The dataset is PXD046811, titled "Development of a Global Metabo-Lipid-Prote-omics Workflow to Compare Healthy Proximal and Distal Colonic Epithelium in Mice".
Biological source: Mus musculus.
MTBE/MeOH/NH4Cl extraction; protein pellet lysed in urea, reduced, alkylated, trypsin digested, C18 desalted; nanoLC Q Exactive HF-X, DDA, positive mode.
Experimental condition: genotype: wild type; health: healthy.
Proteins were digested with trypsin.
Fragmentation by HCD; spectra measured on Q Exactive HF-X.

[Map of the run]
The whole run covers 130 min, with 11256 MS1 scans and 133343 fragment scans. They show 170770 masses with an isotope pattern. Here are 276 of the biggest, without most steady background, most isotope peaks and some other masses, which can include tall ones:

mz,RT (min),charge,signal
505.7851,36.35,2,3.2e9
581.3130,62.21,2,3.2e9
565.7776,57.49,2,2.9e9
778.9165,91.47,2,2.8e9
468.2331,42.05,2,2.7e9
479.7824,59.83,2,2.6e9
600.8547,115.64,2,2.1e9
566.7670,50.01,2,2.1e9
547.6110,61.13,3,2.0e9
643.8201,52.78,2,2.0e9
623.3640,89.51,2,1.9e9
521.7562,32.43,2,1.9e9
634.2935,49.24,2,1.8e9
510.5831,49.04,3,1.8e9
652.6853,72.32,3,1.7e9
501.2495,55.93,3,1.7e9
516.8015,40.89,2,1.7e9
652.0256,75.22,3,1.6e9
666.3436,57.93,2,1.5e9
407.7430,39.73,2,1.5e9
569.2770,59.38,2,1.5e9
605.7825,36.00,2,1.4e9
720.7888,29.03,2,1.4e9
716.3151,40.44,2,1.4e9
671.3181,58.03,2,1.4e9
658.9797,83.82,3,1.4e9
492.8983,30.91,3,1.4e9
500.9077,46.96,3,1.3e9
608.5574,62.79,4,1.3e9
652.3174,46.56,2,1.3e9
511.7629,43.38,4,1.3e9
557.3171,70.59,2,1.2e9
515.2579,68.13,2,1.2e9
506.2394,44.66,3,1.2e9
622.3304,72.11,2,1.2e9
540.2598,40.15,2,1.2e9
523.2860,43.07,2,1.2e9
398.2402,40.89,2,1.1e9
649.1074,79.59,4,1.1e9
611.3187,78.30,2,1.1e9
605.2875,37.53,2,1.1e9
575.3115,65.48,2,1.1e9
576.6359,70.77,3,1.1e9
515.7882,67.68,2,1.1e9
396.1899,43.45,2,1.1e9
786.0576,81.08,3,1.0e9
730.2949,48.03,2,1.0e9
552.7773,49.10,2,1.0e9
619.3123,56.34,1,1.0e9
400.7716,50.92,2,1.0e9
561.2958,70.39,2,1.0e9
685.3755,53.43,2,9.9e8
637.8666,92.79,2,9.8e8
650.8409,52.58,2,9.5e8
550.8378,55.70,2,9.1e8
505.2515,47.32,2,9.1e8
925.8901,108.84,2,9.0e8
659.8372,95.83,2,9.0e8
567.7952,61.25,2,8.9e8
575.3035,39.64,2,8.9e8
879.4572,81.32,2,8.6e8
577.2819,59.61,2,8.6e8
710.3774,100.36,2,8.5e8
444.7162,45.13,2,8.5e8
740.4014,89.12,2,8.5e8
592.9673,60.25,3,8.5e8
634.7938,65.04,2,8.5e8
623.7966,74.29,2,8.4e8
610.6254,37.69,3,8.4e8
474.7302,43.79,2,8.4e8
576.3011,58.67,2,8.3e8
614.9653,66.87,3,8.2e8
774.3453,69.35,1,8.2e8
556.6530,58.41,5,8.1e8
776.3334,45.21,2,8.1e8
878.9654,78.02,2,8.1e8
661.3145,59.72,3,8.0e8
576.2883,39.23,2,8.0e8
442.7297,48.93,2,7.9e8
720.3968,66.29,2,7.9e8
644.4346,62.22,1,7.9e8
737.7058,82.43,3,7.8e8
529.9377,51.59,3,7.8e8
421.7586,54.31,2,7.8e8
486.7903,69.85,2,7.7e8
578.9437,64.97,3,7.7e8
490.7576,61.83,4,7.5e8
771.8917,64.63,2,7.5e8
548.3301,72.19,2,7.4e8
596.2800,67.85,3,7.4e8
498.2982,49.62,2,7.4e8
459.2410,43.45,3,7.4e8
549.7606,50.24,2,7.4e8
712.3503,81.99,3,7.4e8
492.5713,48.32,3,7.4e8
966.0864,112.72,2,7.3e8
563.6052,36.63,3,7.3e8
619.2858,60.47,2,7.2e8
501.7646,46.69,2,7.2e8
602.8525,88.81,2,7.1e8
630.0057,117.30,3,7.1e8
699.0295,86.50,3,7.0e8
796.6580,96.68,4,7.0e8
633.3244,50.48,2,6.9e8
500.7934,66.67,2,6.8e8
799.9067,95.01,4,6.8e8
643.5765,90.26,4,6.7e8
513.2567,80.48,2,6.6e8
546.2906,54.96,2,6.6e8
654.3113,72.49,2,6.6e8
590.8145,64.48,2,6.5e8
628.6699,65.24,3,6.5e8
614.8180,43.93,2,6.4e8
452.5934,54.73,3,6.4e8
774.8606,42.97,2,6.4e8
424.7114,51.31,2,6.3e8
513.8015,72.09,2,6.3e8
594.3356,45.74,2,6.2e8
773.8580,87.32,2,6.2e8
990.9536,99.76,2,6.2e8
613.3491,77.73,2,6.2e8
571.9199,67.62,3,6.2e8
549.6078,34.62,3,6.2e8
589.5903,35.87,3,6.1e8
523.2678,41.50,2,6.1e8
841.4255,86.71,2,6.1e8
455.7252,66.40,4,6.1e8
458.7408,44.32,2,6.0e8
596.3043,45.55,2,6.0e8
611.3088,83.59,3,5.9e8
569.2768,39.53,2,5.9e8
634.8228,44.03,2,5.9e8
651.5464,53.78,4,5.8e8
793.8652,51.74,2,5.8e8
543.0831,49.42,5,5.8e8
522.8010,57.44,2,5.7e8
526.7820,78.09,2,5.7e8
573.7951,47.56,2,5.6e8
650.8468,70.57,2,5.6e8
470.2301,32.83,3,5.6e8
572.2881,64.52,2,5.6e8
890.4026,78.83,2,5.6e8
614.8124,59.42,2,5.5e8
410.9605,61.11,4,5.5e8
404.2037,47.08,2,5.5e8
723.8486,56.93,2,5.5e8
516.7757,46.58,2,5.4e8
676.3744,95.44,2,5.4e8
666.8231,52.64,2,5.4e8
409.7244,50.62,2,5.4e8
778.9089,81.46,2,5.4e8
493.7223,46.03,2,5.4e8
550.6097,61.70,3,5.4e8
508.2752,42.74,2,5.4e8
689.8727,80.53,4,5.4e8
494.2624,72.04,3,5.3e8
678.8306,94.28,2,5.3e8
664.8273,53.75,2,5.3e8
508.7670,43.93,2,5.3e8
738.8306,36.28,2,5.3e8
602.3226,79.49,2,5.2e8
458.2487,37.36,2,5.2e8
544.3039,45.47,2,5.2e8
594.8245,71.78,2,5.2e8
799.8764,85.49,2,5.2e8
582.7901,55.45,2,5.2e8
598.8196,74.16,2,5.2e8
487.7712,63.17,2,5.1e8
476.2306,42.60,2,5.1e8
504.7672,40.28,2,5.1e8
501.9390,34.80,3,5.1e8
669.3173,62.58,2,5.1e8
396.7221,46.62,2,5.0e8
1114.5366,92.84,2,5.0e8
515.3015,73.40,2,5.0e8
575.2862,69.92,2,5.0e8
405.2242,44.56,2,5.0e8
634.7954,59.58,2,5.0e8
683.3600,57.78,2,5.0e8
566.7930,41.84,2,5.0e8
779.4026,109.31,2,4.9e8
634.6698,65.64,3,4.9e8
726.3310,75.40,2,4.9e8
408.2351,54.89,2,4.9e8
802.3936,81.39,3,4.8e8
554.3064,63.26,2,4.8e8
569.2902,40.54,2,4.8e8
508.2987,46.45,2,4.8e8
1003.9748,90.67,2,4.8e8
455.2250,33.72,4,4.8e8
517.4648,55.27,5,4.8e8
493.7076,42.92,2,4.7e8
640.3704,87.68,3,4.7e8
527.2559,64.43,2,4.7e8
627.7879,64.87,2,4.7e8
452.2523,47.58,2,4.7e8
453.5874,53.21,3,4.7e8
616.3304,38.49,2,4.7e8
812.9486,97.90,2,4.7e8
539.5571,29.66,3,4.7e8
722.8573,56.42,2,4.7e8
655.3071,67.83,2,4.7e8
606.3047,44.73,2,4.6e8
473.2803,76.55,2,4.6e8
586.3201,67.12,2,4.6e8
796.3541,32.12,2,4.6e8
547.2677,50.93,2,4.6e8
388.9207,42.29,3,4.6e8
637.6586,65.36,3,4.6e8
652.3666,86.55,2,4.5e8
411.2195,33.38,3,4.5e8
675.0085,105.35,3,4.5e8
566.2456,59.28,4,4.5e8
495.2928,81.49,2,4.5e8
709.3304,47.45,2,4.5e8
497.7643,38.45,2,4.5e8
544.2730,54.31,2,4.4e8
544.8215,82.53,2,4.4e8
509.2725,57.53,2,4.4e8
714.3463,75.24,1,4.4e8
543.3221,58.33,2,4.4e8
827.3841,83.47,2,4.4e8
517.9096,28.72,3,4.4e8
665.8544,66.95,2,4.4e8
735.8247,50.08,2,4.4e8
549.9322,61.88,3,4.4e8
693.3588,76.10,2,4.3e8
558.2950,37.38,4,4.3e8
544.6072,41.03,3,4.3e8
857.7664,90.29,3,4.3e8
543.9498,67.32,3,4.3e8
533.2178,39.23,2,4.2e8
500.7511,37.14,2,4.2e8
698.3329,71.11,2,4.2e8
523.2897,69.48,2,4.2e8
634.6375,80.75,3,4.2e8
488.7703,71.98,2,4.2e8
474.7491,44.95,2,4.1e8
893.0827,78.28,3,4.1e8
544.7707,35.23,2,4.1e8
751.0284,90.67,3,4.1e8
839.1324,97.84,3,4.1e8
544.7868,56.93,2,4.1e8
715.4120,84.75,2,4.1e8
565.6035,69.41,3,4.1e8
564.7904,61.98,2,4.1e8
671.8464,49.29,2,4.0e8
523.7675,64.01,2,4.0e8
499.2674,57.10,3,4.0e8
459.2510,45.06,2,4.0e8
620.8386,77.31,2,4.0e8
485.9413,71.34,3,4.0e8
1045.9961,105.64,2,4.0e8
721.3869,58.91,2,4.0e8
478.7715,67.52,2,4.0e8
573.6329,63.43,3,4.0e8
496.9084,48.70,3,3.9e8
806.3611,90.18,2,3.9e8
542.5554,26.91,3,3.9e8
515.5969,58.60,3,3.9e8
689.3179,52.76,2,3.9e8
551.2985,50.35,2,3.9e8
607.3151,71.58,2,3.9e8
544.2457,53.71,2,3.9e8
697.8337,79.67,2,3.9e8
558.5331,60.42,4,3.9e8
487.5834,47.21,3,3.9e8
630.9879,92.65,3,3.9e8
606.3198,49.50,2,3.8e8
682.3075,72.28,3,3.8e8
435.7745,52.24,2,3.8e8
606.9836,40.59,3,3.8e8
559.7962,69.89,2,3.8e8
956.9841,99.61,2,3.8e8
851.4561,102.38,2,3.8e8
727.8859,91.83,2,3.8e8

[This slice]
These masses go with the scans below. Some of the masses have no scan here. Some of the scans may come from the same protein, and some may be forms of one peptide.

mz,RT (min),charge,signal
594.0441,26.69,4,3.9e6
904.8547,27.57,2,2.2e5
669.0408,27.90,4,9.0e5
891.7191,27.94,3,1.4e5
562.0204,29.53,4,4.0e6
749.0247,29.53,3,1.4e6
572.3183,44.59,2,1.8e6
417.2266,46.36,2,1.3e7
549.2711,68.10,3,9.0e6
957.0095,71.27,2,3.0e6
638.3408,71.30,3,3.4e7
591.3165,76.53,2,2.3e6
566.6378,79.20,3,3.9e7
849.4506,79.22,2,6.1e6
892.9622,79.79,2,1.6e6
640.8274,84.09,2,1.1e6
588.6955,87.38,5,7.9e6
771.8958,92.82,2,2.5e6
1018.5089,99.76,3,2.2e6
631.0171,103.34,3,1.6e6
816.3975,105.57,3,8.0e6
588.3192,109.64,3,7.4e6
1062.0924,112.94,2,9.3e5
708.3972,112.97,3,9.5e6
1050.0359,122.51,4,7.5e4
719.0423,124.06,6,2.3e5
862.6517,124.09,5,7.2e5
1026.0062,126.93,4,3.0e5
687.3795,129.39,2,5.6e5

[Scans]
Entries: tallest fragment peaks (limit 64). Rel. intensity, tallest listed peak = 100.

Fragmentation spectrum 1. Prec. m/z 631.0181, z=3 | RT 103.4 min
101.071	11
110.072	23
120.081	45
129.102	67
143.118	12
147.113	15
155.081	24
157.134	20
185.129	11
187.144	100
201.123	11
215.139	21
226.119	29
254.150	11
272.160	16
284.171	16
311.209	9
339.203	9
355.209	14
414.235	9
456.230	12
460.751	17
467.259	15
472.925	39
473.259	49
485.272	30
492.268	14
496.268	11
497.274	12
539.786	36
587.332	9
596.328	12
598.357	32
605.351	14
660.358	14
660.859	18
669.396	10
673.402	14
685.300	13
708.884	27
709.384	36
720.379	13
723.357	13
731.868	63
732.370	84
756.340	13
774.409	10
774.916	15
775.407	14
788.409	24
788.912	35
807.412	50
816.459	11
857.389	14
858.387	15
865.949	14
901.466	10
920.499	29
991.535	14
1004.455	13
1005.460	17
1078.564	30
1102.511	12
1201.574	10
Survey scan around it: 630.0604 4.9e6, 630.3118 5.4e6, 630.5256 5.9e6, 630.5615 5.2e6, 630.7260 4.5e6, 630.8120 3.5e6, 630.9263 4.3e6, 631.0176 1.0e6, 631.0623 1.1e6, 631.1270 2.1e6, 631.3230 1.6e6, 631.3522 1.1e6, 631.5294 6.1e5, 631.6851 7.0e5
Assigned peaks: Imm-Q = 101.07, Imm-F = 120.08, y1-H2O = 129.10, y1 = 147.11, y14+++ = 587.33, y5 = 673.40, y13++ = 816.46
Best hit: MKEEIIEVFVQELRK [60%]; or another sequence or form [40%]
Source protein: Vasodilator-stimulated phosphoprotein (Vasp, P70460), if the peptide is right
Apparently also in the isolation window: TLGISPFHEFADVVFTANDSGHR [z=4] - b2 = 215.14, b3 = 272.16, y4 = 456.23, y6 = 685.30, y7 = 756.34, y8 = 857.39, y9 = 1004.46

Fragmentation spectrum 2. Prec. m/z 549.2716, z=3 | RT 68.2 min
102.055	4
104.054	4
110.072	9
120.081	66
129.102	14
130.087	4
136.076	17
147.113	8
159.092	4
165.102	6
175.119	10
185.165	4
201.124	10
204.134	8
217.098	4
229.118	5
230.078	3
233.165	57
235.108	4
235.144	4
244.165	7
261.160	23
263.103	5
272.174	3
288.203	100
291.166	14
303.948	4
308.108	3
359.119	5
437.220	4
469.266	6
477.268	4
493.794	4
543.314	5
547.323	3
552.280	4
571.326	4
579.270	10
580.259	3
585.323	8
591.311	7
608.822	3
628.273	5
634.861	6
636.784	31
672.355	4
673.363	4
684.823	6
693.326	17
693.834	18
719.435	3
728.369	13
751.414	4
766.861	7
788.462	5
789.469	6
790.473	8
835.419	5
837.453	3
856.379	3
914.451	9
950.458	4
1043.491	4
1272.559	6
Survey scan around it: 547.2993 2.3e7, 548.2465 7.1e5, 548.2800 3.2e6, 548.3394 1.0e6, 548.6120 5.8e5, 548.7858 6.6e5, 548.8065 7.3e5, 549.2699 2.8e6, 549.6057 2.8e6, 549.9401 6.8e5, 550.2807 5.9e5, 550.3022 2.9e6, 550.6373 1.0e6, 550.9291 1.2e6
Assigned peaks: Imm-E = 102.06, Imm-H = 110.07, Imm-F = 120.08, y1-H2O = 129.10, y1-NH3 = 130.09, y1 = 147.11, Imm-W = 159.09, internal IN[+0.9840]-CO = 201.12, y2 = 204.13, internal IN[+0.9840] = 229.12, internal N[+0.9840]N = 230.08, a2 = 233.17, b2 = 261.16, y3 = 291.17, internal N[+0.9840]NE = 359.12, y5 = 477.27, y10++ = 579.27, y6 = 591.31, y11-NH3++ = 628.27, y11++ = 636.78, y12++ = 693.33, y12++ M+1 = 693.83, y7 = 728.37, y13++ = 766.86, y8 = 914.45, y9 = 1043.49, y11 = 1272.56
Best hit: IFIN[+0.9840]NEWHNSVSGK [95%]; or IFINN[+0.9840]EWHNSVSGK [5%]
Source protein: Aldehyde dehydrogenase 1A1 (Aldh1a1, P24549)

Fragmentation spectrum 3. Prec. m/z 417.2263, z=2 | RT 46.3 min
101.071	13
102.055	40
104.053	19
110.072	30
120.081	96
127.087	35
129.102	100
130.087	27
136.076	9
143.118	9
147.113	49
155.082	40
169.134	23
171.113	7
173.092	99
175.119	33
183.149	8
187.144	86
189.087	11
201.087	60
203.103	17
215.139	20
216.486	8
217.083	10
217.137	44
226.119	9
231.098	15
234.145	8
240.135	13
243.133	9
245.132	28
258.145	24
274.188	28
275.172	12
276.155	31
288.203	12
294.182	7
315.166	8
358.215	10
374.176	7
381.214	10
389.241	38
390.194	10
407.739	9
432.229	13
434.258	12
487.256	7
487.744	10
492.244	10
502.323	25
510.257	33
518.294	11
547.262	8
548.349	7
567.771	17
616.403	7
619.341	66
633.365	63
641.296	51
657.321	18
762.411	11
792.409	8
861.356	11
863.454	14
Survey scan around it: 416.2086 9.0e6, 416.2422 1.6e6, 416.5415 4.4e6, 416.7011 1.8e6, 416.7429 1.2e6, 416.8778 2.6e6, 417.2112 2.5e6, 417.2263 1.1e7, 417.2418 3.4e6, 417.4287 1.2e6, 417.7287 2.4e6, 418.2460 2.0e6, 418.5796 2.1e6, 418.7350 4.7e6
Assigned peaks: Imm-E = 102.06, Imm-M = 104.05, y1-H2O = 129.10, y1-NH3 = 130.09, y1 = 147.11, a2 = 173.09, b2 = 201.09, y2-H2O = 258.15, y2 = 276.16, internal MII = 358.22, internal EMI = 374.18, y3 = 389.24, internal EMII = 487.26, y4 = 502.32, y5 = 633.37, y6 = 762.41
Best hit: AEMIIEK [99%]
Source protein: Retinoid-inducible serine carboxypeptidase (Scpep1, Q920A5)

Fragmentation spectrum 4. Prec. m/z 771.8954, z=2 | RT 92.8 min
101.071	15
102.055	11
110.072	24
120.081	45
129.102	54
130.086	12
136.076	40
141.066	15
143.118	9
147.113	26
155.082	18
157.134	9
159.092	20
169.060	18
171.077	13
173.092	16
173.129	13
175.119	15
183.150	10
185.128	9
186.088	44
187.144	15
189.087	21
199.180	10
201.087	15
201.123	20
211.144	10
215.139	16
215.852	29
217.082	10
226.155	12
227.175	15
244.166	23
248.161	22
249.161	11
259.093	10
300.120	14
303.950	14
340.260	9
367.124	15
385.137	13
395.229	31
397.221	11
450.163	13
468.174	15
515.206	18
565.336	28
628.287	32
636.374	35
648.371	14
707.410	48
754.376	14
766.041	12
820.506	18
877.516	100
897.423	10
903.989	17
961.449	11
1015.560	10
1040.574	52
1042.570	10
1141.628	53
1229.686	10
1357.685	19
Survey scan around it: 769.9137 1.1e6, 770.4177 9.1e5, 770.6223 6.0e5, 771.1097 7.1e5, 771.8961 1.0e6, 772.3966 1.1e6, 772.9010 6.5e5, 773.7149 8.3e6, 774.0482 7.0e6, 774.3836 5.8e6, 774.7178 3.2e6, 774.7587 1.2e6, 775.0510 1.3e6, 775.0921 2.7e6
Assigned peaks: Imm-F = 120.08, y1-H2O = 129.10, y1-NH3 = 130.09, Imm-Y = 136.08, y1 = 147.11, internal LA-CO = 157.13, b2-NH3 = 169.06, internal LA = 185.13, b2 = 186.09, internal N[+0.9840]T-CO = 189.09, internal N[+0.9840]T = 217.08, y2 = 248.16, b4-NH3 = 385.14, y3 = 395.23, y5 = 565.34, y6 = 636.37, y7 = 707.41, y9 = 877.52, y10 = 1040.57, y11 = 1141.63
Best hit: ANN[+0.9840]TTYGLAAGLFTK [95%]
Source protein: Aldehyde dehydrogenase 1A1 (Aldh1a1, P24549)

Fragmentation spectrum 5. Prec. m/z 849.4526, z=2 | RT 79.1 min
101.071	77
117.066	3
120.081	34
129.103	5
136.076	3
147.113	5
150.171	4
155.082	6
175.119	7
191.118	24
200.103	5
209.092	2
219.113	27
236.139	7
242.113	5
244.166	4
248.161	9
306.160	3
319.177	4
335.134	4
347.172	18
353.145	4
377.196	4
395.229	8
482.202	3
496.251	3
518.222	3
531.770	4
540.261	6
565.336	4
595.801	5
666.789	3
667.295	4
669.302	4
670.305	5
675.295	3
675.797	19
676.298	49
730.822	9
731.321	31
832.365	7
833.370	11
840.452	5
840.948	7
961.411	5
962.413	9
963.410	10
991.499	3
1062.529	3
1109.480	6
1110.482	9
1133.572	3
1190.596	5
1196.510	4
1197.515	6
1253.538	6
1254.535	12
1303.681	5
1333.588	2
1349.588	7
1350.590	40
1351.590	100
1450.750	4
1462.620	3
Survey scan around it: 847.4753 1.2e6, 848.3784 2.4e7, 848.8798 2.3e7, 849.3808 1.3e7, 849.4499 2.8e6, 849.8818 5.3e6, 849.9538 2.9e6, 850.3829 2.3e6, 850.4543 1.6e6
Relative to scan 4, this peptide measures about 155.11 Da heavier. Recurring here: that scan's y1, y2, y3 and y5.
Assigned peaks: Imm-F = 120.08, y1-H2O = 129.10, Imm-Y = 136.08, y1 = 147.11, y2 = 248.16, y3 = 395.23, b9++ = 496.25, b10++ = 531.77, b5-NH3 = 540.26, y5 = 565.34, b12++ = 595.80, precursor-H2O++ = 840.45, precursor-NH3++ = 840.95, b9 = 991.50, b10 = 1062.53, b11 = 1133.57, b12 = 1190.60, b13 = 1303.68, b14 = 1450.75
Best hit: RANNTTYGLAAGLFTK [90%]
Source protein: Aldehyde dehydrogenase 1A1 (Aldh1a1, P24549)
Apparently also in the isolation window: FAQPGSFEYEYAMR [z=2] - y1 = 175.12, b2 = 219.11, y2 = 306.16, b3 = 347.17, y3 = 377.20, y5 = 669.30, y6 = 832.37, y7 = 961.41, y11 = 1349.59

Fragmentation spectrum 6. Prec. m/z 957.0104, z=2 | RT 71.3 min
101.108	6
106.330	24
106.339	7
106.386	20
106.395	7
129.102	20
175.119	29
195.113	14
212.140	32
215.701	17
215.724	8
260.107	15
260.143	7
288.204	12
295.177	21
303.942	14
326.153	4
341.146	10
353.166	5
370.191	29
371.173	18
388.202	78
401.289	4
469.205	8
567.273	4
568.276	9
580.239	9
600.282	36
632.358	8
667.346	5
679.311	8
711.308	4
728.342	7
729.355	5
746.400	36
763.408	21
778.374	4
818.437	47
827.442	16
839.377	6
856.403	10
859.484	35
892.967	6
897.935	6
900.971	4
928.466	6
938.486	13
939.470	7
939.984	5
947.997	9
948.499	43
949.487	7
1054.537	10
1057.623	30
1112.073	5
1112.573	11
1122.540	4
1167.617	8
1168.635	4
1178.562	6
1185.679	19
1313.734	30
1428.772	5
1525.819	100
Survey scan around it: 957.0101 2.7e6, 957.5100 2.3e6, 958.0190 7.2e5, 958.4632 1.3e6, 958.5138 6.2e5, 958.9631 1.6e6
Assigned peaks: a1 = 101.11, y1 = 175.12, internal MQ = 260.11, b2 = 260.14, y2 = 288.20, internal QPD = 341.15, b3-H2O = 370.19, b3-NH3 = 371.17, b3 = 388.20, y3 = 401.29, internal QPDQ = 469.21, internal PDQQV = 568.28, b5 = 600.28, y5 = 632.36, internal PDQQVV = 667.35, b6-NH3 = 711.31, b6 = 728.34, y6 = 746.40, y13++ = 763.41, y14-H2O++ = 818.44, y14++ = 827.44, b7-NH3 = 839.38, b7 = 856.40, y7 = 859.48, y15++ = 892.97, precursor-H2O++ = 948.00, precursor-NH3++ = 948.50, b9 = 1054.54, y9 = 1057.62, b10 = 1167.62, y10 = 1185.68, y11 = 1313.73, y12 = 1428.77, y13 = 1525.82
Best hit: KMQPDQQVVINC[+57.0215]AIIR [99%]
Source protein: Vasodilator-stimulated phosphoprotein (Vasp, P70460)

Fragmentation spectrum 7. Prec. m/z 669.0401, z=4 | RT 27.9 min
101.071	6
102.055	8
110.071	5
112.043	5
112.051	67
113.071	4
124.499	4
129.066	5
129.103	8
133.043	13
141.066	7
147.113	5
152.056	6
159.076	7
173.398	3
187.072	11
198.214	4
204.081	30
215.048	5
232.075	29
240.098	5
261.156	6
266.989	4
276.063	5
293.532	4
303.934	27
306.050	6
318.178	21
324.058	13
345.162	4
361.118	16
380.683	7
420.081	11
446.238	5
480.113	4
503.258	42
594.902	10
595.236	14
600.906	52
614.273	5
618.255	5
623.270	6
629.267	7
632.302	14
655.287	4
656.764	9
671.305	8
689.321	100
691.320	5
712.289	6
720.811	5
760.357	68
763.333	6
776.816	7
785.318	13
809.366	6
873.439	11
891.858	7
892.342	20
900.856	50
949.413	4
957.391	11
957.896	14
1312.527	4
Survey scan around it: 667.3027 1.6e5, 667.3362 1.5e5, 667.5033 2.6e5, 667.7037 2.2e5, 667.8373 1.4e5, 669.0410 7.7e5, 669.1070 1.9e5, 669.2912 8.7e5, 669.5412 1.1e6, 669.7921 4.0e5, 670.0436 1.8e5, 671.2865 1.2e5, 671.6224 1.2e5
Assigned peaks: Imm-Q = 101.07, Imm-E = 102.06, Imm-H = 110.07, internal GA = 129.07, y1-H2O = 129.10, a1 = 133.04, internal AS-H2O = 141.07, y1 = 147.11, internal AS = 159.08, internal GE = 187.07, a2 = 204.08, b2 = 232.08, y3 = 261.16, internal C[+57.0215]D = 276.06, y4 = 318.18, y8++ = 345.16, b3 = 361.12, y9++ = 380.68, y5 = 446.24, y6 = 503.26, b16+++ = 600.91, y7 = 632.30, y8-H2O = 671.31, y8 = 689.32, y9 = 760.36, b14++ = 763.33, y10 = 873.44, b16-H2O++ = 891.86, b16-NH3++ = 892.34, b16++ = 900.86, b17++ = 957.39, b17++ M+1 = 957.90
Best hit: C[+57.0215]AEQGASDKQHQGQC[+57.0215]DLAGEGQGGGK [90%]
Source protein: Elongation factor-like GTPase 1 (Efl1, Q8C0D5)

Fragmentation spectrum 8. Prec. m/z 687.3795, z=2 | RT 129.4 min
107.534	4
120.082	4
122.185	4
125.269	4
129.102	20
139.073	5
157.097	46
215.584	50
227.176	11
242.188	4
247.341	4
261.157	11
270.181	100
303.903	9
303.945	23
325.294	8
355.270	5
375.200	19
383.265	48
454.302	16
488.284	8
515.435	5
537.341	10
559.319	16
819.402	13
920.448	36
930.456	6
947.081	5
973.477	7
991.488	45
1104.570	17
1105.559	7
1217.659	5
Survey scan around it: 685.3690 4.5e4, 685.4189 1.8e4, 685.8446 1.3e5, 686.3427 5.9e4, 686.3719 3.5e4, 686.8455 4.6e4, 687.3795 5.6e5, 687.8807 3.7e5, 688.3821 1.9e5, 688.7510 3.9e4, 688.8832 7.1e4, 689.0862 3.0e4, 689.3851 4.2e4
Assigned peaks: a1 = 129.10, b1 = 157.10, internal LL = 227.18, a2 = 242.19, y3 = 261.16, b2 = 270.18, a3 = 355.27, y4 = 375.20, b3 = 383.27, b4 = 454.30, y5 = 488.28, b5-H2O = 537.34, y6 = 559.32, y8 = 819.40, y9 = 920.45, y10-H2O = 973.48, y10 = 991.49, y11 = 1104.57, y12 = 1217.66
Best hit: [+43.0058]-LLLATMEALNGGK [90%]
Source protein: Aldehyde dehydrogenase 1A1 (Aldh1a1, P24549)

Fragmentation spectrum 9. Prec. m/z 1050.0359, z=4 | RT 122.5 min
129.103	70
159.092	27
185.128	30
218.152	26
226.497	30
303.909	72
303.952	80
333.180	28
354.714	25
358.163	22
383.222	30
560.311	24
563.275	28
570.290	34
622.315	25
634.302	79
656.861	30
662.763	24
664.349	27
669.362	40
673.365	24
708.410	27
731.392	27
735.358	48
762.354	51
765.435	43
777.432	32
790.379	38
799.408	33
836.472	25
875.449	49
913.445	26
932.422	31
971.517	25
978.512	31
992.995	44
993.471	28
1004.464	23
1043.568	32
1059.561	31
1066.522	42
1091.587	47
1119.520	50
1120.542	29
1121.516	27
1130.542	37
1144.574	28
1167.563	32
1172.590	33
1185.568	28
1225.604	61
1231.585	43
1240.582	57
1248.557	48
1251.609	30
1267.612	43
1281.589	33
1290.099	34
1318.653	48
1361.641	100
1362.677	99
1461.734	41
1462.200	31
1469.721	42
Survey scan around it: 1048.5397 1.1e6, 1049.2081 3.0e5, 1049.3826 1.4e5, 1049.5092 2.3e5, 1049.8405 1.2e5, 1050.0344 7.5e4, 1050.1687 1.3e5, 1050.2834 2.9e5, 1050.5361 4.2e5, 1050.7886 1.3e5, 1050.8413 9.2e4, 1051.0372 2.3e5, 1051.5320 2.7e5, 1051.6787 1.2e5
Assigned peaks: Imm-W = 159.09, y6++ = 354.71, y7++ = 383.22, y11++ = 622.32, b5 = 664.35, b13-NH3++ = 673.37, y6 = 708.41, y13++ = 735.36, y7 = 765.44, b6 = 777.43, y14++ = 799.41, y8 = 836.47, b9 = 978.51, b10 = 1091.59, y19-NH3++ = 1121.52, y20-NH3++ = 1185.57, y11-H2O = 1225.60, y21++ = 1267.61, y23++ = 1361.64, y25++ = 1461.73, y13 = 1469.72
Best hit: KYSVWIGGSILASLSTFQQM[+15.9949]WISKPEYDEAGPSIVHR [90%]
Source protein: Actin, gamma-enteric smooth muscle (Actg2, P63268)
Apparently also in the isolation window: ALEQQVEEMKTQLEELEDELQATEDAK [z=3] - b2 = 185.13, y2 = 218.15, y3 = 333.18, b5 = 570.29, b6 = 669.36, y8 = 875.45, y10 = 1119.52, y11 = 1248.56

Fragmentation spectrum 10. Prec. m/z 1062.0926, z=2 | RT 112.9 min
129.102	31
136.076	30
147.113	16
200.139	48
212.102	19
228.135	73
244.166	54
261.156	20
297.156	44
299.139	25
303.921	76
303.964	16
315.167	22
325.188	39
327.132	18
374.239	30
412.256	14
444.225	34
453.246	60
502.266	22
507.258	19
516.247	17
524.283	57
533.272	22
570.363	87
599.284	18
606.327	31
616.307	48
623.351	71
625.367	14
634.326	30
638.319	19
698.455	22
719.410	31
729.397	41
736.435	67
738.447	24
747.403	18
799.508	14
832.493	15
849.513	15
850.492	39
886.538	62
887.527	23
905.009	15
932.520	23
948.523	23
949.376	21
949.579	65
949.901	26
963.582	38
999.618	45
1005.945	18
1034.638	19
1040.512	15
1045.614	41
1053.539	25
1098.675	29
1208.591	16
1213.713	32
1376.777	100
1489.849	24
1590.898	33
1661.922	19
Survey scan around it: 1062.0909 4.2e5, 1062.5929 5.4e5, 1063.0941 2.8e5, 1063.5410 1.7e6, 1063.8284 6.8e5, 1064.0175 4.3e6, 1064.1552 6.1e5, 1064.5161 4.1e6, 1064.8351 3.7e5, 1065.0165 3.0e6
Assigned peaks: y1-H2O = 129.10, Imm-Y = 136.08, y1 = 147.11, a2 = 200.14, b2 = 228.14, y2 = 261.16, b3-H2O = 297.16, b3 = 315.17, y3 = 374.24, b4-H2O = 444.23, b5-NH3 = 516.25, b5 = 533.27, y5 = 570.36, a6 = 606.33, b6-H2O = 616.31, b6 = 634.33, y6 = 698.46, a7 = 719.41, b7-H2O = 729.40, y13-H2O++ = 736.44, b7 = 747.40, y7 = 799.51, y8 = 886.54, y16++ = 905.01, y17++ = 948.52, y9 = 999.62, y10 = 1098.68, y11 = 1213.71, y12 = 1376.78, y13 = 1489.85, y14 = 1590.90, y15 = 1661.92
Best hit: NLSFATIYDVLSTKPVLNK [99%]
Source protein: Acid ceramidase (Asah1, Q9WV54)

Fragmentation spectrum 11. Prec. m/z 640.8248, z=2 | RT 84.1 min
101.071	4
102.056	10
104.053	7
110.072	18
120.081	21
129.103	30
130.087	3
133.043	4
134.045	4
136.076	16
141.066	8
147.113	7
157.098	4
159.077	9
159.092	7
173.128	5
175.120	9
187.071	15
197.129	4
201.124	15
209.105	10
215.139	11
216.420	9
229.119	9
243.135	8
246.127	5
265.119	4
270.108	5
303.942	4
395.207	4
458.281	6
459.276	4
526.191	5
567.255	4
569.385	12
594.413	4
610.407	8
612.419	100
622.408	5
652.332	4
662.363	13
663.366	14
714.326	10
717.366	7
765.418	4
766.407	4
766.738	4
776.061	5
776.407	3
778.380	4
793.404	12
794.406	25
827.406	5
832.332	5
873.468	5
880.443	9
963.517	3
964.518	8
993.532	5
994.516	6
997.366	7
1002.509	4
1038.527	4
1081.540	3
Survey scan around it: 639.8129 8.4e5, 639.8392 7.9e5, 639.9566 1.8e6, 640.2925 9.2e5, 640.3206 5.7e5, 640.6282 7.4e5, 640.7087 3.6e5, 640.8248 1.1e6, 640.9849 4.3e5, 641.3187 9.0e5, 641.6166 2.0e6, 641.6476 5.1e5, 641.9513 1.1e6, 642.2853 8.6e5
Assigned peaks: Imm-E = 102.06, y1-H2O = 129.10, y1-NH3 = 130.09, b2-H2O = 141.07, y1 = 147.11, b2 = 159.08, Imm-W = 159.09, b3-H2O = 270.11, y5 = 652.33, y6 = 765.42, y7 = 880.44, y8 = 993.53
Best hit: GTELDLSW[+31.9898]ISK [35%]; or another sequence or form [65%]
Source protein: Deoxyribose-phosphate aldolase (Dera, Q91YP3), if the peptide is right

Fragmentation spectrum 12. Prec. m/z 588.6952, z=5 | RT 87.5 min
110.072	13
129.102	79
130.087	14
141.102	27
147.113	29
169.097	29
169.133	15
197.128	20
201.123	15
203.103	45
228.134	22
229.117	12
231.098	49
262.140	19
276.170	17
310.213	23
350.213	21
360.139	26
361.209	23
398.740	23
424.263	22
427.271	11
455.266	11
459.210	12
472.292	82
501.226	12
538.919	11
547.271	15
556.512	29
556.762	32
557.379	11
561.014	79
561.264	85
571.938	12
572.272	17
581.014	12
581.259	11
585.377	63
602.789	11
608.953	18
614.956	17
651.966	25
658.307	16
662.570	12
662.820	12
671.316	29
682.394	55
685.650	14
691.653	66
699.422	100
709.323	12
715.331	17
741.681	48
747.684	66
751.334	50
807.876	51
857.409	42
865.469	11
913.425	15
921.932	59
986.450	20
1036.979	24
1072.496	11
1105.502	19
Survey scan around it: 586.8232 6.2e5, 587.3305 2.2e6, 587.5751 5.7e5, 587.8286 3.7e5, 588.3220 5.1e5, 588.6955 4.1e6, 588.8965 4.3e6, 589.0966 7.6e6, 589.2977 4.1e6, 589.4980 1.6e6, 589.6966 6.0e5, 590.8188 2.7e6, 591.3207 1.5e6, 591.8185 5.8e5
Assigned peaks: Imm-H = 110.07, y1-H2O = 129.10, y1-NH3 = 130.09, internal PA-CO = 141.10, y1 = 147.11, internal PA = 169.10, internal PV-CO = 169.13, internal PV = 197.13, internal EV-CO = 201.12, internal TE-CO = 203.10, b4-NH3++ = 228.13, internal EV = 229.12, internal TE = 231.10, y2 = 262.14, b2 = 276.17, internal PVL = 310.21, b6++ = 350.21, internal TEE = 360.14, y3 = 361.21, b7++ = 398.74, b4-NH3 = 455.27, y4-NH3 = 459.21, b4 = 472.29, y13+++ = 501.23, y14+++ = 538.92, y5 = 547.27, a5 = 557.38, y15+++ = 571.94, y15+++ M+1 = 572.27, b5 = 585.38, y11++ = 602.79, y16+++ = 614.96, y12++ = 671.32, b6-NH3 = 682.39, y18+++ = 691.65, b6 = 699.42, y19+++ = 715.33, y20+++ = 747.68, y13++ = 751.33, y14++ = 807.88, y15++ = 857.41, y16-NH3++ = 913.43, y16++ = 921.93, y17++ = 986.45, y18++ = 1036.98, y19++ = 1072.50, y10 = 1105.50
Best hit: KFPVLNPATEEVIC[+57.0215]HVEEGDKADVDK [99%]
Source protein: Aldehyde dehydrogenase 1A1 (Aldh1a1, P24549) (or a close relative)

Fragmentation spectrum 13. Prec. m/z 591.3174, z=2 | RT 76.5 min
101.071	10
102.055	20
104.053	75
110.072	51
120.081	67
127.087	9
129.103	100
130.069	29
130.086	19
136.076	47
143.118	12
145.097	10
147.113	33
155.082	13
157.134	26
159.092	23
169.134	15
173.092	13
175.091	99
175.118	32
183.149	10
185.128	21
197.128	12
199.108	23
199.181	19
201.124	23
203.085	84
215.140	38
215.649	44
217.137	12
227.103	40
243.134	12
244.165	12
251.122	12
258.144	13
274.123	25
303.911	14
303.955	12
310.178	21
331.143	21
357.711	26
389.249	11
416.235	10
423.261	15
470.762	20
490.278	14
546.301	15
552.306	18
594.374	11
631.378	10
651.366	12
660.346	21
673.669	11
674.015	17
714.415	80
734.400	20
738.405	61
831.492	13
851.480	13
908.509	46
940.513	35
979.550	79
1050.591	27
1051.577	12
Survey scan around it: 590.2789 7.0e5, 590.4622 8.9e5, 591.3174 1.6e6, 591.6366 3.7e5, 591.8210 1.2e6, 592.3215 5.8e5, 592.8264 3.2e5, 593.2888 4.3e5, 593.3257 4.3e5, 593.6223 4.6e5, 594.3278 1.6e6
Assigned peaks: Imm-E = 102.06, Imm-M = 104.05, y1-H2O = 129.10, y1-NH3 = 130.09, Imm-Y = 136.08, y1 = 147.11, a2 = 175.09, internal IS = 201.12, b2 = 203.09, internal EL-CO = 215.14, internal EL = 243.13, internal GIS = 258.14, b3 = 274.12, y2 = 310.18, b4 = 331.14, y3 = 423.26, y9++ = 490.28, y4 = 552.31, y5 = 651.37, y6 = 738.41, y7 = 851.48, y8 = 908.51, y9 = 979.55, y10 = 1050.59
Best hit: MAAGISVELYK [99%]
Source protein: Retinoid-inducible serine carboxypeptidase (Scpep1, Q920A5)

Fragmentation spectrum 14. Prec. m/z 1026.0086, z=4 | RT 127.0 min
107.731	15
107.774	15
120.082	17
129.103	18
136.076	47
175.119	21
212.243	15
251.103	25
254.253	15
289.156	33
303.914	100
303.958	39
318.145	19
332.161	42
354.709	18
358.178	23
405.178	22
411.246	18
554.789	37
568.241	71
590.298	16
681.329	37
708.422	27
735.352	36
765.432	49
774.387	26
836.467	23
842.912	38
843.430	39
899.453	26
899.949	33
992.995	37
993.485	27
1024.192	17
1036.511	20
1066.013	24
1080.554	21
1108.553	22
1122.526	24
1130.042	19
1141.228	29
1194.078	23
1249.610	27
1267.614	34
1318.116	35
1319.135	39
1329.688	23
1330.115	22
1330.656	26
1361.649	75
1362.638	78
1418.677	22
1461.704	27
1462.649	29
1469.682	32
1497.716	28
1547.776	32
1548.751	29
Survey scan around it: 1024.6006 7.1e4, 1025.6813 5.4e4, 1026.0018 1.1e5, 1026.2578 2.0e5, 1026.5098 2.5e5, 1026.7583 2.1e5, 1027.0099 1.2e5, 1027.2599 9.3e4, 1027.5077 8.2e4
Against scan 9, the neutral mass is about 96.11 Da lighter. The peaks in common include that scan's y6, y6++, y7, y8, y13++, y21++, y23++ and y25++. Shifted by that mass: scan 9's b5 to 568.24 (b4 here), b6 to 681.33 (b5 here).
Assigned peaks: Imm-F = 120.08, Imm-Y = 136.08, y1 = 175.12, b2 = 251.10, internal VW[+31.9898] = 318.15, b3-H2O = 332.16, y6++ = 354.71, internal SVW[+31.9898] = 405.18, y3 = 411.25, b4 = 568.24, b5 = 681.33, y6 = 708.42, y13++ = 735.35, y7 = 765.43, y8 = 836.47, y15++ = 842.91, y16++ = 899.45, y16++ M+1 = 899.95, y18++ = 1066.01, y10 = 1080.55, b10 = 1108.55, y19++ = 1130.04, y20++ = 1194.08, y21++ = 1267.61, y22++ = 1318.12, y23++ = 1361.65, y25++ = 1461.70, y13 = 1469.68
Best hit: YSVW[+31.9898]IGGSILASLSTFQQM[+15.9949]WISKPEYDEAGPSIVHR [90%]
Source protein: Actin, gamma-enteric smooth muscle (Actg2, P63268)

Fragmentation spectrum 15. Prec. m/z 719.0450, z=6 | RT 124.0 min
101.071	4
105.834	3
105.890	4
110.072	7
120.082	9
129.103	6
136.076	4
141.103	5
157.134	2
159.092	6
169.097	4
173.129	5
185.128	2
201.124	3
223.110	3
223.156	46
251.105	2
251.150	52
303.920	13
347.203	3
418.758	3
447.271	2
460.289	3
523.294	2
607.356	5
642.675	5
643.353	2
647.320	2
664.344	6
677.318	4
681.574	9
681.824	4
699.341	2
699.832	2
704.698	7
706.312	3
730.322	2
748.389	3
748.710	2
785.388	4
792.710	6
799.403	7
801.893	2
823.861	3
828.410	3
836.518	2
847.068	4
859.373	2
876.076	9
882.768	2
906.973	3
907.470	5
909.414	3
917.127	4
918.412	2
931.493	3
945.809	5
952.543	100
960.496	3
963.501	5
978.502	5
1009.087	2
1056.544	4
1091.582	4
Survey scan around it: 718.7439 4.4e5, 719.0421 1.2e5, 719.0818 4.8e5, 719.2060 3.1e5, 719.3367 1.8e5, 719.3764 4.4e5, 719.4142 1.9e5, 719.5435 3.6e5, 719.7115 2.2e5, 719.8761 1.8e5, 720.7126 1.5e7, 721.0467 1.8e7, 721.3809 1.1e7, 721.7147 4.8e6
Relative to scan 9, the neutral mass is about 112.11 Da heavier. The peaks in common include scan 9's b5, b9 and b10.
Assigned peaks: Imm-Q = 101.07, Imm-H = 110.07, Imm-F = 120.08, y1-H2O = 129.10, Imm-Y = 136.08, Imm-W = 159.09, y7++ = 418.76, y8++ = 447.27, y17+++ = 642.68, b5-NH3 = 647.32, b5 = 664.34, y18+++ = 704.70, y19+++ = 748.39, y14++ = 799.40, y7 = 836.52, y22+++ = 882.77, y16++ = 906.97, y16++ M+1 = 907.47, b9-H2O = 960.50, y17++ = 963.50, b9 = 978.50, y18++ = 1056.54, b10 = 1091.58
Best hit: KYSVWIGGSILASLSTFQQMWISKPEYDEAGPSIVHRK [90%]
Source protein: Actin, gamma-enteric smooth muscle (Actg2, P63268)

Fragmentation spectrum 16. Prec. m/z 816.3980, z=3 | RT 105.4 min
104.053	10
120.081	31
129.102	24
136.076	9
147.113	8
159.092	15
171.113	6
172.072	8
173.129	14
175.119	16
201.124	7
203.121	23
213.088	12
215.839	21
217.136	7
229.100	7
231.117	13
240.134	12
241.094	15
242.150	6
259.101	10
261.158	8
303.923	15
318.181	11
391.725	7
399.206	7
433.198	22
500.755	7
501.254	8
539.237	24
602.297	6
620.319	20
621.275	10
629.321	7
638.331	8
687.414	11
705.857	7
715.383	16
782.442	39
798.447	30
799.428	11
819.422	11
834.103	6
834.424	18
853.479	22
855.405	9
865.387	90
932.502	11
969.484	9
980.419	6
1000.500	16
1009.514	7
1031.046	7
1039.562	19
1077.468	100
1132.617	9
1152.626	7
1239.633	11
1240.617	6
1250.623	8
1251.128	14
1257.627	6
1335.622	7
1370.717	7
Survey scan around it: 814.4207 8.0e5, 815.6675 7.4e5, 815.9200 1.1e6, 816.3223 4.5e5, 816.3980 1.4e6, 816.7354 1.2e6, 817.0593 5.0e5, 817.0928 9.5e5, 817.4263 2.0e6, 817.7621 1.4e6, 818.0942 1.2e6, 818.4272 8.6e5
Assigned peaks: Imm-M = 104.05, Imm-F = 120.08, internal IG = 171.11, internal SL-CO = 173.13, y1 = 175.12, internal SL = 201.12, a2 = 203.12, internal PD = 213.09, b2 = 231.12, internal LPGM = 399.21, y7++ = 433.20, b9++ = 500.76, b9++ M+1 = 501.25, y9++ = 539.24, b5 = 602.30, b12-H2O++ = 620.32, y5 = 621.28, b12++ = 629.32, b6 = 715.38, y7 = 865.39, y8 = 980.42, b9 = 1000.50, y9 = 1077.47, b12-H2O = 1239.63, b12-NH3 = 1240.62, b12 = 1257.63, b13 = 1370.72
Best hit: MVDQKLPGMIGSLPDPFGEEMR [90%]
Source protein: Acid ceramidase (Asah1, Q9WV54)

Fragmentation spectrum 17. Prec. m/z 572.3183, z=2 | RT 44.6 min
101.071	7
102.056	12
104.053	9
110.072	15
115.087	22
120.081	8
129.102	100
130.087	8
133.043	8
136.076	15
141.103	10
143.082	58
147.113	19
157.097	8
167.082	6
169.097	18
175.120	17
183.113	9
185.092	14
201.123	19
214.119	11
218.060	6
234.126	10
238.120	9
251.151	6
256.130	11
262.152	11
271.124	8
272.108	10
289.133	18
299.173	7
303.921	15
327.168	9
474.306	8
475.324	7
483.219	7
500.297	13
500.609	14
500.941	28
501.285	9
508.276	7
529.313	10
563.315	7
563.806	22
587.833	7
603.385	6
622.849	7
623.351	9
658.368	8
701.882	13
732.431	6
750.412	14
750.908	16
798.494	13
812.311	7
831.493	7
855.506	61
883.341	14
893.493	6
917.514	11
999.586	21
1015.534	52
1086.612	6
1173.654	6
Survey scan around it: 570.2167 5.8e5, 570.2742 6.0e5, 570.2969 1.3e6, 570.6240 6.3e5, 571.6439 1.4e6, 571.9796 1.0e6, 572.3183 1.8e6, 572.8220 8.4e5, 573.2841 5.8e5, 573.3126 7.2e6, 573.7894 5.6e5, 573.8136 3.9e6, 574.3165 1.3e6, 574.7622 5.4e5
Assigned peaks: Imm-C(cam) = 133.04, y1 = 175.12, y2 = 262.15, b2-H2O = 271.12, b2-NH3 = 272.11, b2 = 289.13, y4 = 474.31, y9++ = 508.28, precursor-H2O++ = 563.32, precursor-NH3++ = 563.81, y7 = 798.49, y8 = 855.51, y9 = 1015.53
Best hit: KC[+57.0215]GPNILVSR [99%]
Source protein: Elongation factor-like GTPase 1 (Efl1, Q8C0D5)

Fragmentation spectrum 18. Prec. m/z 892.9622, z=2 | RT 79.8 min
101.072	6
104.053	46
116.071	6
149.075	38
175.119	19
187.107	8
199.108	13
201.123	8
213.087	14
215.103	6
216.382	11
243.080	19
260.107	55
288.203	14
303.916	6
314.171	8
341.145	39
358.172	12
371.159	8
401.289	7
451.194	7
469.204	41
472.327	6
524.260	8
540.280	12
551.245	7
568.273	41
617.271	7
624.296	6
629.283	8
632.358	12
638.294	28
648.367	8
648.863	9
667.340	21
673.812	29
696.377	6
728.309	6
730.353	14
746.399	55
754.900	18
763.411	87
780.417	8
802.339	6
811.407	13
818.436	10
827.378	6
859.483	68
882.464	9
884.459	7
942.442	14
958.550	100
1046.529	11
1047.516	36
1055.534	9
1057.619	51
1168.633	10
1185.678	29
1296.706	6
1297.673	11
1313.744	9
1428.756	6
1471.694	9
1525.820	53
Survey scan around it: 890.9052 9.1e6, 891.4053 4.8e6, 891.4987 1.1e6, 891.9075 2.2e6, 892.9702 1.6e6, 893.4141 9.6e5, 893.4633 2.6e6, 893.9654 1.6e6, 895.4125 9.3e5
Relative to scan 6, this peptide measures about 128.10 Da lighter. Shared peaks include scan 6's y6, y7, y9, y10, y11, y12, y13 and y13++. Moved by the same mass: scan 6's b3 to 260.11 (b2 here), b7 to 728.31 (b6 here).
Assigned peaks: Imm-Q = 101.07, Imm-M = 104.05, y1 = 175.12, internal PD = 213.09, b2-NH3 = 243.08, b2 = 260.11, y2 = 288.20, internal QPD = 341.15, y3 = 401.29, internal QPDQ = 469.20, y4 = 472.33, internal PDQQV = 568.27, y5 = 632.36, y11-NH3++ = 648.86, internal PDQQVV = 667.34, b6 = 728.31, y6 = 746.40, y13-NH3++ = 754.90, y13++ = 763.41, y14-H2O++ = 818.44, b7 = 827.38, y7 = 859.48, precursor-NH3++ = 884.46, y8 = 958.55, y9 = 1057.62, y10 = 1185.68, y11-NH3 = 1296.71, y11 = 1313.74, y12 = 1428.76, y13 = 1525.82
Best hit: MQPDQQVVINC[+57.0215]AIIR [99%]
Source protein: Vasodilator-stimulated phosphoprotein (Vasp, P70460)

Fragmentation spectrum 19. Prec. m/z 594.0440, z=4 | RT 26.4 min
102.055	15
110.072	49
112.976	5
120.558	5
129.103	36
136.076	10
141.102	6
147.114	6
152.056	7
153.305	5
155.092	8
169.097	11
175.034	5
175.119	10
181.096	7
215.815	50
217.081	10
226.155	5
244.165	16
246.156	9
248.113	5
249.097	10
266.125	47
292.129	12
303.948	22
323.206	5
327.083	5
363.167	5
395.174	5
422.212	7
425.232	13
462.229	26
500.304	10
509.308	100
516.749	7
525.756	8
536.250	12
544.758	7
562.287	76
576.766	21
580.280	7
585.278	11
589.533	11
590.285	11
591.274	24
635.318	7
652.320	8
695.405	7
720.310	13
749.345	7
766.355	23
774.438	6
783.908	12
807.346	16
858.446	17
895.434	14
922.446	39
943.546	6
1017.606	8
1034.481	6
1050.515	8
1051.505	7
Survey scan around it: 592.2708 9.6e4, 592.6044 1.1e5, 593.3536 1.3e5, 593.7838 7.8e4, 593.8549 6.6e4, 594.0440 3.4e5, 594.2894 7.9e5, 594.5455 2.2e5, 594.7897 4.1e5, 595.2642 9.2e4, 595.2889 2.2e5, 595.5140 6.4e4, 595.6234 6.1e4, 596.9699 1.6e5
Assigned peaks: Imm-E = 102.06, y1 = 175.12, y2 = 246.16, y7-H2O++ = 395.17, y4 = 462.23, precursor-H2O++++ = 589.53, y5 = 591.27, y6 = 720.31, y14++ = 766.36, b15++ = 783.91, y7 = 807.35
Best hit: KATQVGEKPPKDESASEESEAR [90%]
Source protein: Vasodilator-stimulated phosphoprotein (Vasp, P70460)

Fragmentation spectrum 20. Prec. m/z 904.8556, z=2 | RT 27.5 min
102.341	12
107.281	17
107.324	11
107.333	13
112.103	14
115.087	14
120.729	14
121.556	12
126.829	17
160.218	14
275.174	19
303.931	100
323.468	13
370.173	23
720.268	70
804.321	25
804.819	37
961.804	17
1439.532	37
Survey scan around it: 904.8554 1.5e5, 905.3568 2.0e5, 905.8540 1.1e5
Assigned peaks: y2 = 275.17, b5 = 370.17, y12++ = 720.27, y14++ = 804.32, y14++ M+1 = 804.82, y12 = 1439.53
Best hit: GGSPAPAC[+57.0215]ESC[+57.0215]NC[+57.0215]ADQK [60%]; or another sequence or form [40%]
Source protein: 2-(3-amino-3-carboxypropyl)histidine synthase subunit 1 (Dph1, Q5NCQ5), if the peptide is right

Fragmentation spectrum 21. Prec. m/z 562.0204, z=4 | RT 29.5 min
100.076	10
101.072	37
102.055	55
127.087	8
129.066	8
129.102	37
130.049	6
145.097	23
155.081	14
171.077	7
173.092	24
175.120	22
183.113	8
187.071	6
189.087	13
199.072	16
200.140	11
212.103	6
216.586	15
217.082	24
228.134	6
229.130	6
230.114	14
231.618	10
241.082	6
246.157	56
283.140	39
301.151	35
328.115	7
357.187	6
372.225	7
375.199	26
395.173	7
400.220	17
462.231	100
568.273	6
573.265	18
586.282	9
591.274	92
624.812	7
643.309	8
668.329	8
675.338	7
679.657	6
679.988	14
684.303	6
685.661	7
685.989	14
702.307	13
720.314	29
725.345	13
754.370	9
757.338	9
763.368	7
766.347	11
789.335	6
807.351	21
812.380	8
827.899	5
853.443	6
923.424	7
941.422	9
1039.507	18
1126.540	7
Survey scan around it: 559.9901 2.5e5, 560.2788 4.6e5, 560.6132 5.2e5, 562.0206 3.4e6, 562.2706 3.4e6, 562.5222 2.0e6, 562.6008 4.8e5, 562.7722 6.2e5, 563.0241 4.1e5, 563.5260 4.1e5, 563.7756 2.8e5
Against scan 19, the neutral mass is about 128.09 Da lighter. Shared peaks include that scan's y1, y2, y4, y5, y6, y7 and y14++.
Assigned peaks: Imm-Q = 101.07, Imm-E = 102.06, a2 = 145.10, b2-H2O = 155.08, b2 = 173.09, y1 = 175.12, internal GE = 187.07, internal ES-CO = 189.09, internal ES-H2O = 199.07, internal QV-CO = 200.14, internal TQ-H2O = 212.10, internal ES = 217.08, internal QV = 228.13, y2-NH3 = 229.13, internal TQ = 230.11, y4++ = 231.62, y2 = 246.16, b3-H2O = 283.14, b3 = 301.15, y3-H2O = 357.19, a4 = 372.23, y3 = 375.20, y7-H2O++ = 395.17, b4 = 400.22, y4 = 462.23, b6-H2O = 568.27, y5-H2O = 573.27, b6 = 586.28, y5 = 591.27, b13-H2O++ = 675.34, y6-H2O = 702.31, y6 = 720.31, y20+++ = 725.35, b15-H2O++ = 754.37, y14-H2O++ = 757.34, y14++ = 766.35, y7-H2O = 789.34, y7 = 807.35, b16++ = 827.90, y17++ = 923.42
Best hit: ATQVGEKPPKDESASEESEAR [99%]
Source protein: Vasodilator-stimulated phosphoprotein (Vasp, P70460)

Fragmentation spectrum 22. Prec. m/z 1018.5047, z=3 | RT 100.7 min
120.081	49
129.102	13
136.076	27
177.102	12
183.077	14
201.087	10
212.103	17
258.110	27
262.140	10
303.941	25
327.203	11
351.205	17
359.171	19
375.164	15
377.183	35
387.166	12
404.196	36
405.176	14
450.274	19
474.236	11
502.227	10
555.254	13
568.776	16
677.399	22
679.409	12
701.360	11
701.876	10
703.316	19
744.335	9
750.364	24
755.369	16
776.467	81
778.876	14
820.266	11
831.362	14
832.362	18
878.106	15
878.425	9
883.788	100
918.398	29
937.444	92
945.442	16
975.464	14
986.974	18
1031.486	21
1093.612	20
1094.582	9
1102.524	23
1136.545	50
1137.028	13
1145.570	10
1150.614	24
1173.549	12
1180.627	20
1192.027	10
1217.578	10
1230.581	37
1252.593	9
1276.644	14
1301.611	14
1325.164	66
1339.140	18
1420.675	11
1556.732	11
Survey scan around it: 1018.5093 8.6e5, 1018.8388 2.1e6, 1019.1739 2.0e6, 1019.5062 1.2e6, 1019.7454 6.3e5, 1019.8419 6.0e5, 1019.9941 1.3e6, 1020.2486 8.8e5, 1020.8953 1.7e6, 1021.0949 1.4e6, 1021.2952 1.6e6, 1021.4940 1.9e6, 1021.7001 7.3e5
Assigned peaks: Imm-F = 120.08, y1-H2O = 129.10, Imm-Y = 136.08, b2-H2O = 183.08, b2 = 201.09, b3 = 258.11, y2 = 262.14, internal VNI = 327.20, internal PPGV = 351.21, internal PGYG = 375.16, a4 = 377.18, b4-H2O = 387.17, b4 = 405.18, internal PPGVV = 450.27, a5 = 474.24, b5 = 502.23, y6 = 744.34, y15++ = 750.36, b8 = 755.37, y16++ = 778.88, y7 = 831.36, y8 = 918.40, y19++ = 937.44, y20++ = 986.97, y9 = 1031.49, y10 = 1102.52, y11 = 1173.55, b12 = 1180.63, y12 = 1230.58, y26++ = 1276.64, y13 = 1301.61, y27++ = 1325.16, y16 = 1556.73
Best hit: EAGFPPGVVNIVPGYGPTAGAAISSHMDVDK [99%]
Source protein: Aldehyde dehydrogenase 1A1 (Aldh1a1, P24549)

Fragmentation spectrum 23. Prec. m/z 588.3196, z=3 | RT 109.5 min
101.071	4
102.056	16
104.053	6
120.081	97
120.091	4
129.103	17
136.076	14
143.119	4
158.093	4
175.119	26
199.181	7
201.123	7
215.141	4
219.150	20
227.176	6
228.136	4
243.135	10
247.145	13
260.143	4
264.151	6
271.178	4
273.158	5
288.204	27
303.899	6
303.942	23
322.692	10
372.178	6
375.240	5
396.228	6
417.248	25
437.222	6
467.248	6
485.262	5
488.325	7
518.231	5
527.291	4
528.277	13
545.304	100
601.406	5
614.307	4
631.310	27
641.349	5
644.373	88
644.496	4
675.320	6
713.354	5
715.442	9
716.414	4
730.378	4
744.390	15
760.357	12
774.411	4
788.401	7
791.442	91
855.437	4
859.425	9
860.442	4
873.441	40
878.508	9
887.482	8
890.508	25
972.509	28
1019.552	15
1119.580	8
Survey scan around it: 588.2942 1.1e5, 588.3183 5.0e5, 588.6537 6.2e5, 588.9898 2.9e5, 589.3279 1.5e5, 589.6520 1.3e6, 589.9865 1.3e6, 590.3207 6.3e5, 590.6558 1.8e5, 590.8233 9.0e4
Assigned peaks: Imm-Q = 101.07, Imm-E = 102.06, Imm-M = 104.05, Imm-F = 120.08, y1-NH3 = 158.09, y1 = 175.12, internal II-CO = 199.18, internal EI-CO = 215.14, internal VF-CO = 219.15, internal II = 227.18, internal VQ = 228.14, internal EI = 243.14, internal VF = 247.15, b2 = 260.14, y4-H2O++ = 264.15, y2-NH3 = 271.18, y4++ = 273.16, y2 = 288.20, y5++ = 322.69, internal EEI = 372.18, y6++ = 396.23, y3 = 417.25, b7++ = 437.22, internal EEII = 485.26, b4 = 518.23, y4-H2O = 527.29, y4-NH3 = 528.28, y4 = 545.30, b5 = 631.31, y5 = 644.37, b6 = 744.39, y6-NH3 = 774.41, y6 = 791.44, b7-H2O = 855.44, b7 = 873.44, y7 = 890.51, b8 = 972.51, y8 = 1019.55, b9 = 1119.58
Best hit: MKEEIIEVFVQELR [98%]
Source protein: Vasodilator-stimulated phosphoprotein (Vasp, P70460)
Apparently also in the isolation window: QNRFEIVYNLLSLR [z=3] - y5 = 601.41, b5 = 675.32, b6 = 788.40, y7 = 878.51

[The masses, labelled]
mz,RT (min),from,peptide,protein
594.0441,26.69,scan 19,KATQVGEKPPKDESASEESEAR,Vasp
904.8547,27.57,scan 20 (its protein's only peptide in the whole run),GGSPAPAC[+57.0215]ESC[+57.0215]NC[+57.0215]ADQK (uncertain),"Dph1, if the peptide is right (rests on one peptide)"
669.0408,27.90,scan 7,C[+57.0215]AEQGASDKQHQGQC[+57.0215]DLAGEGQGGGK,Efl1
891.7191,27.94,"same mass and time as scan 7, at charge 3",C[+57.0215]AEQGASDKQHQGQC[+57.0215]DLAGEGQGGGK,Efl1
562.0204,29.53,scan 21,ATQVGEKPPKDESASEESEAR,Vasp
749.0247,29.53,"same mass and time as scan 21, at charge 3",ATQVGEKPPKDESASEESEAR,Vasp
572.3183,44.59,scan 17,KC[+57.0215]GPNILVSR,Efl1
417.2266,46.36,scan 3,AEMIIEK,Scpep1
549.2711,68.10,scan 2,IFIN[+0.9840]NEWHNSVSGK (site uncertain),Aldh1a1
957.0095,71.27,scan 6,KMQPDQQVVINC[+57.0215]AIIR,Vasp
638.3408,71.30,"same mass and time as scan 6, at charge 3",KMQPDQQVVINC[+57.0215]AIIR,Vasp
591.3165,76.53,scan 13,MAAGISVELYK,Scpep1
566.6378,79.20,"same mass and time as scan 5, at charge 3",RANNTTYGLAAGLFTK,Aldh1a1
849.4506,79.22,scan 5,RANNTTYGLAAGLFTK,Aldh1a1
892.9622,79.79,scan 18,MQPDQQVVINC[+57.0215]AIIR,Vasp
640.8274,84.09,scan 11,GTELDLSW[+31.9898]ISK (only a guess),"Dera, if the peptide is right"
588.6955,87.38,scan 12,KFPVLNPATEEVIC[+57.0215]HVEEGDKADVDK,Aldh1a1 (or a close relative)
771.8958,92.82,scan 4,ANN[+0.9840]TTYGLAAGLFTK,Aldh1a1
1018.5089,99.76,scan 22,EAGFPPGVVNIVPGYGPTAGAAISSHMDVDK,Aldh1a1
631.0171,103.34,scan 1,MKEEIIEVFVQELRK (uncertain),"Vasp, if the peptide is right"
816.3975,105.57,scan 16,MVDQKLPGMIGSLPDPFGEEMR,Asah1
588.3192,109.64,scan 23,MKEEIIEVFVQELR,Vasp
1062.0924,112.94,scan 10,NLSFATIYDVLSTKPVLNK,Asah1
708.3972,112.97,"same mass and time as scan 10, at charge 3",NLSFATIYDVLSTKPVLNK,Asah1
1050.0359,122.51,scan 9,KYSVWIGGSILASLSTFQQM[+15.9949]WISKPEYDEAGPSIVHR,Actg2
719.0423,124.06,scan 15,KYSVWIGGSILASLSTFQQMWISKPEYDEAGPSIVHRK,Actg2
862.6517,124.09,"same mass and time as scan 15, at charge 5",KYSVWIGGSILASLSTFQQMWISKPEYDEAGPSIVHRK,Actg2
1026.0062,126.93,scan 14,YSVW[+31.9898]IGGSILASLSTFQQM[+15.9949]WISKPEYDEAGPSIVHR,Actg2
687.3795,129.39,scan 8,[+43.0058]-LLLATMEALNGGK,Aldh1a1

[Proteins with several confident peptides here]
- Scans 2, 4, 5, 8, 12 and 22: 6 peptides of Aldehyde dehydrogenase 1A1 (Aldh1a1, P24549). These scans cover residues 23-62, 101-113, 211-241 and 420-435 of its 501 residues. 1 of the peptides could also come from a close relative.
- Scans 3 and 13: 2 peptides of Retinoid-inducible serine carboxypeptidase (Scpep1, Q920A5). These scans cover residues 172-182 and 256-262 of its 452 residues.
- Scans 6, 18, 19, 21 and 23: 5 peptides of Vasodilator-stimulated phosphoprotein (Vasp, P70460). These scans cover residues 53-68, 272-293 and 357-370 of its 375 residues. Scan 1 may belong here too.
- Scans 7 and 17: 2 peptides of Elongation factor-like GTPase 1 (Efl1, Q8C0D5). These scans cover residues 830-839 and 902-927 of its 1127 residues.
- Scans 9, 14 and 15: 3 peptides of Actin, gamma-enteric smooth muscle (Actg2, P63268). These scans cover residues 337-374 of its 376 residues.
- Scans 10 and 16: 2 peptides of Acid ceramidase (Asah1, Q9WV54). These scans cover residues 95-116 and 347-365 of its 394 residues.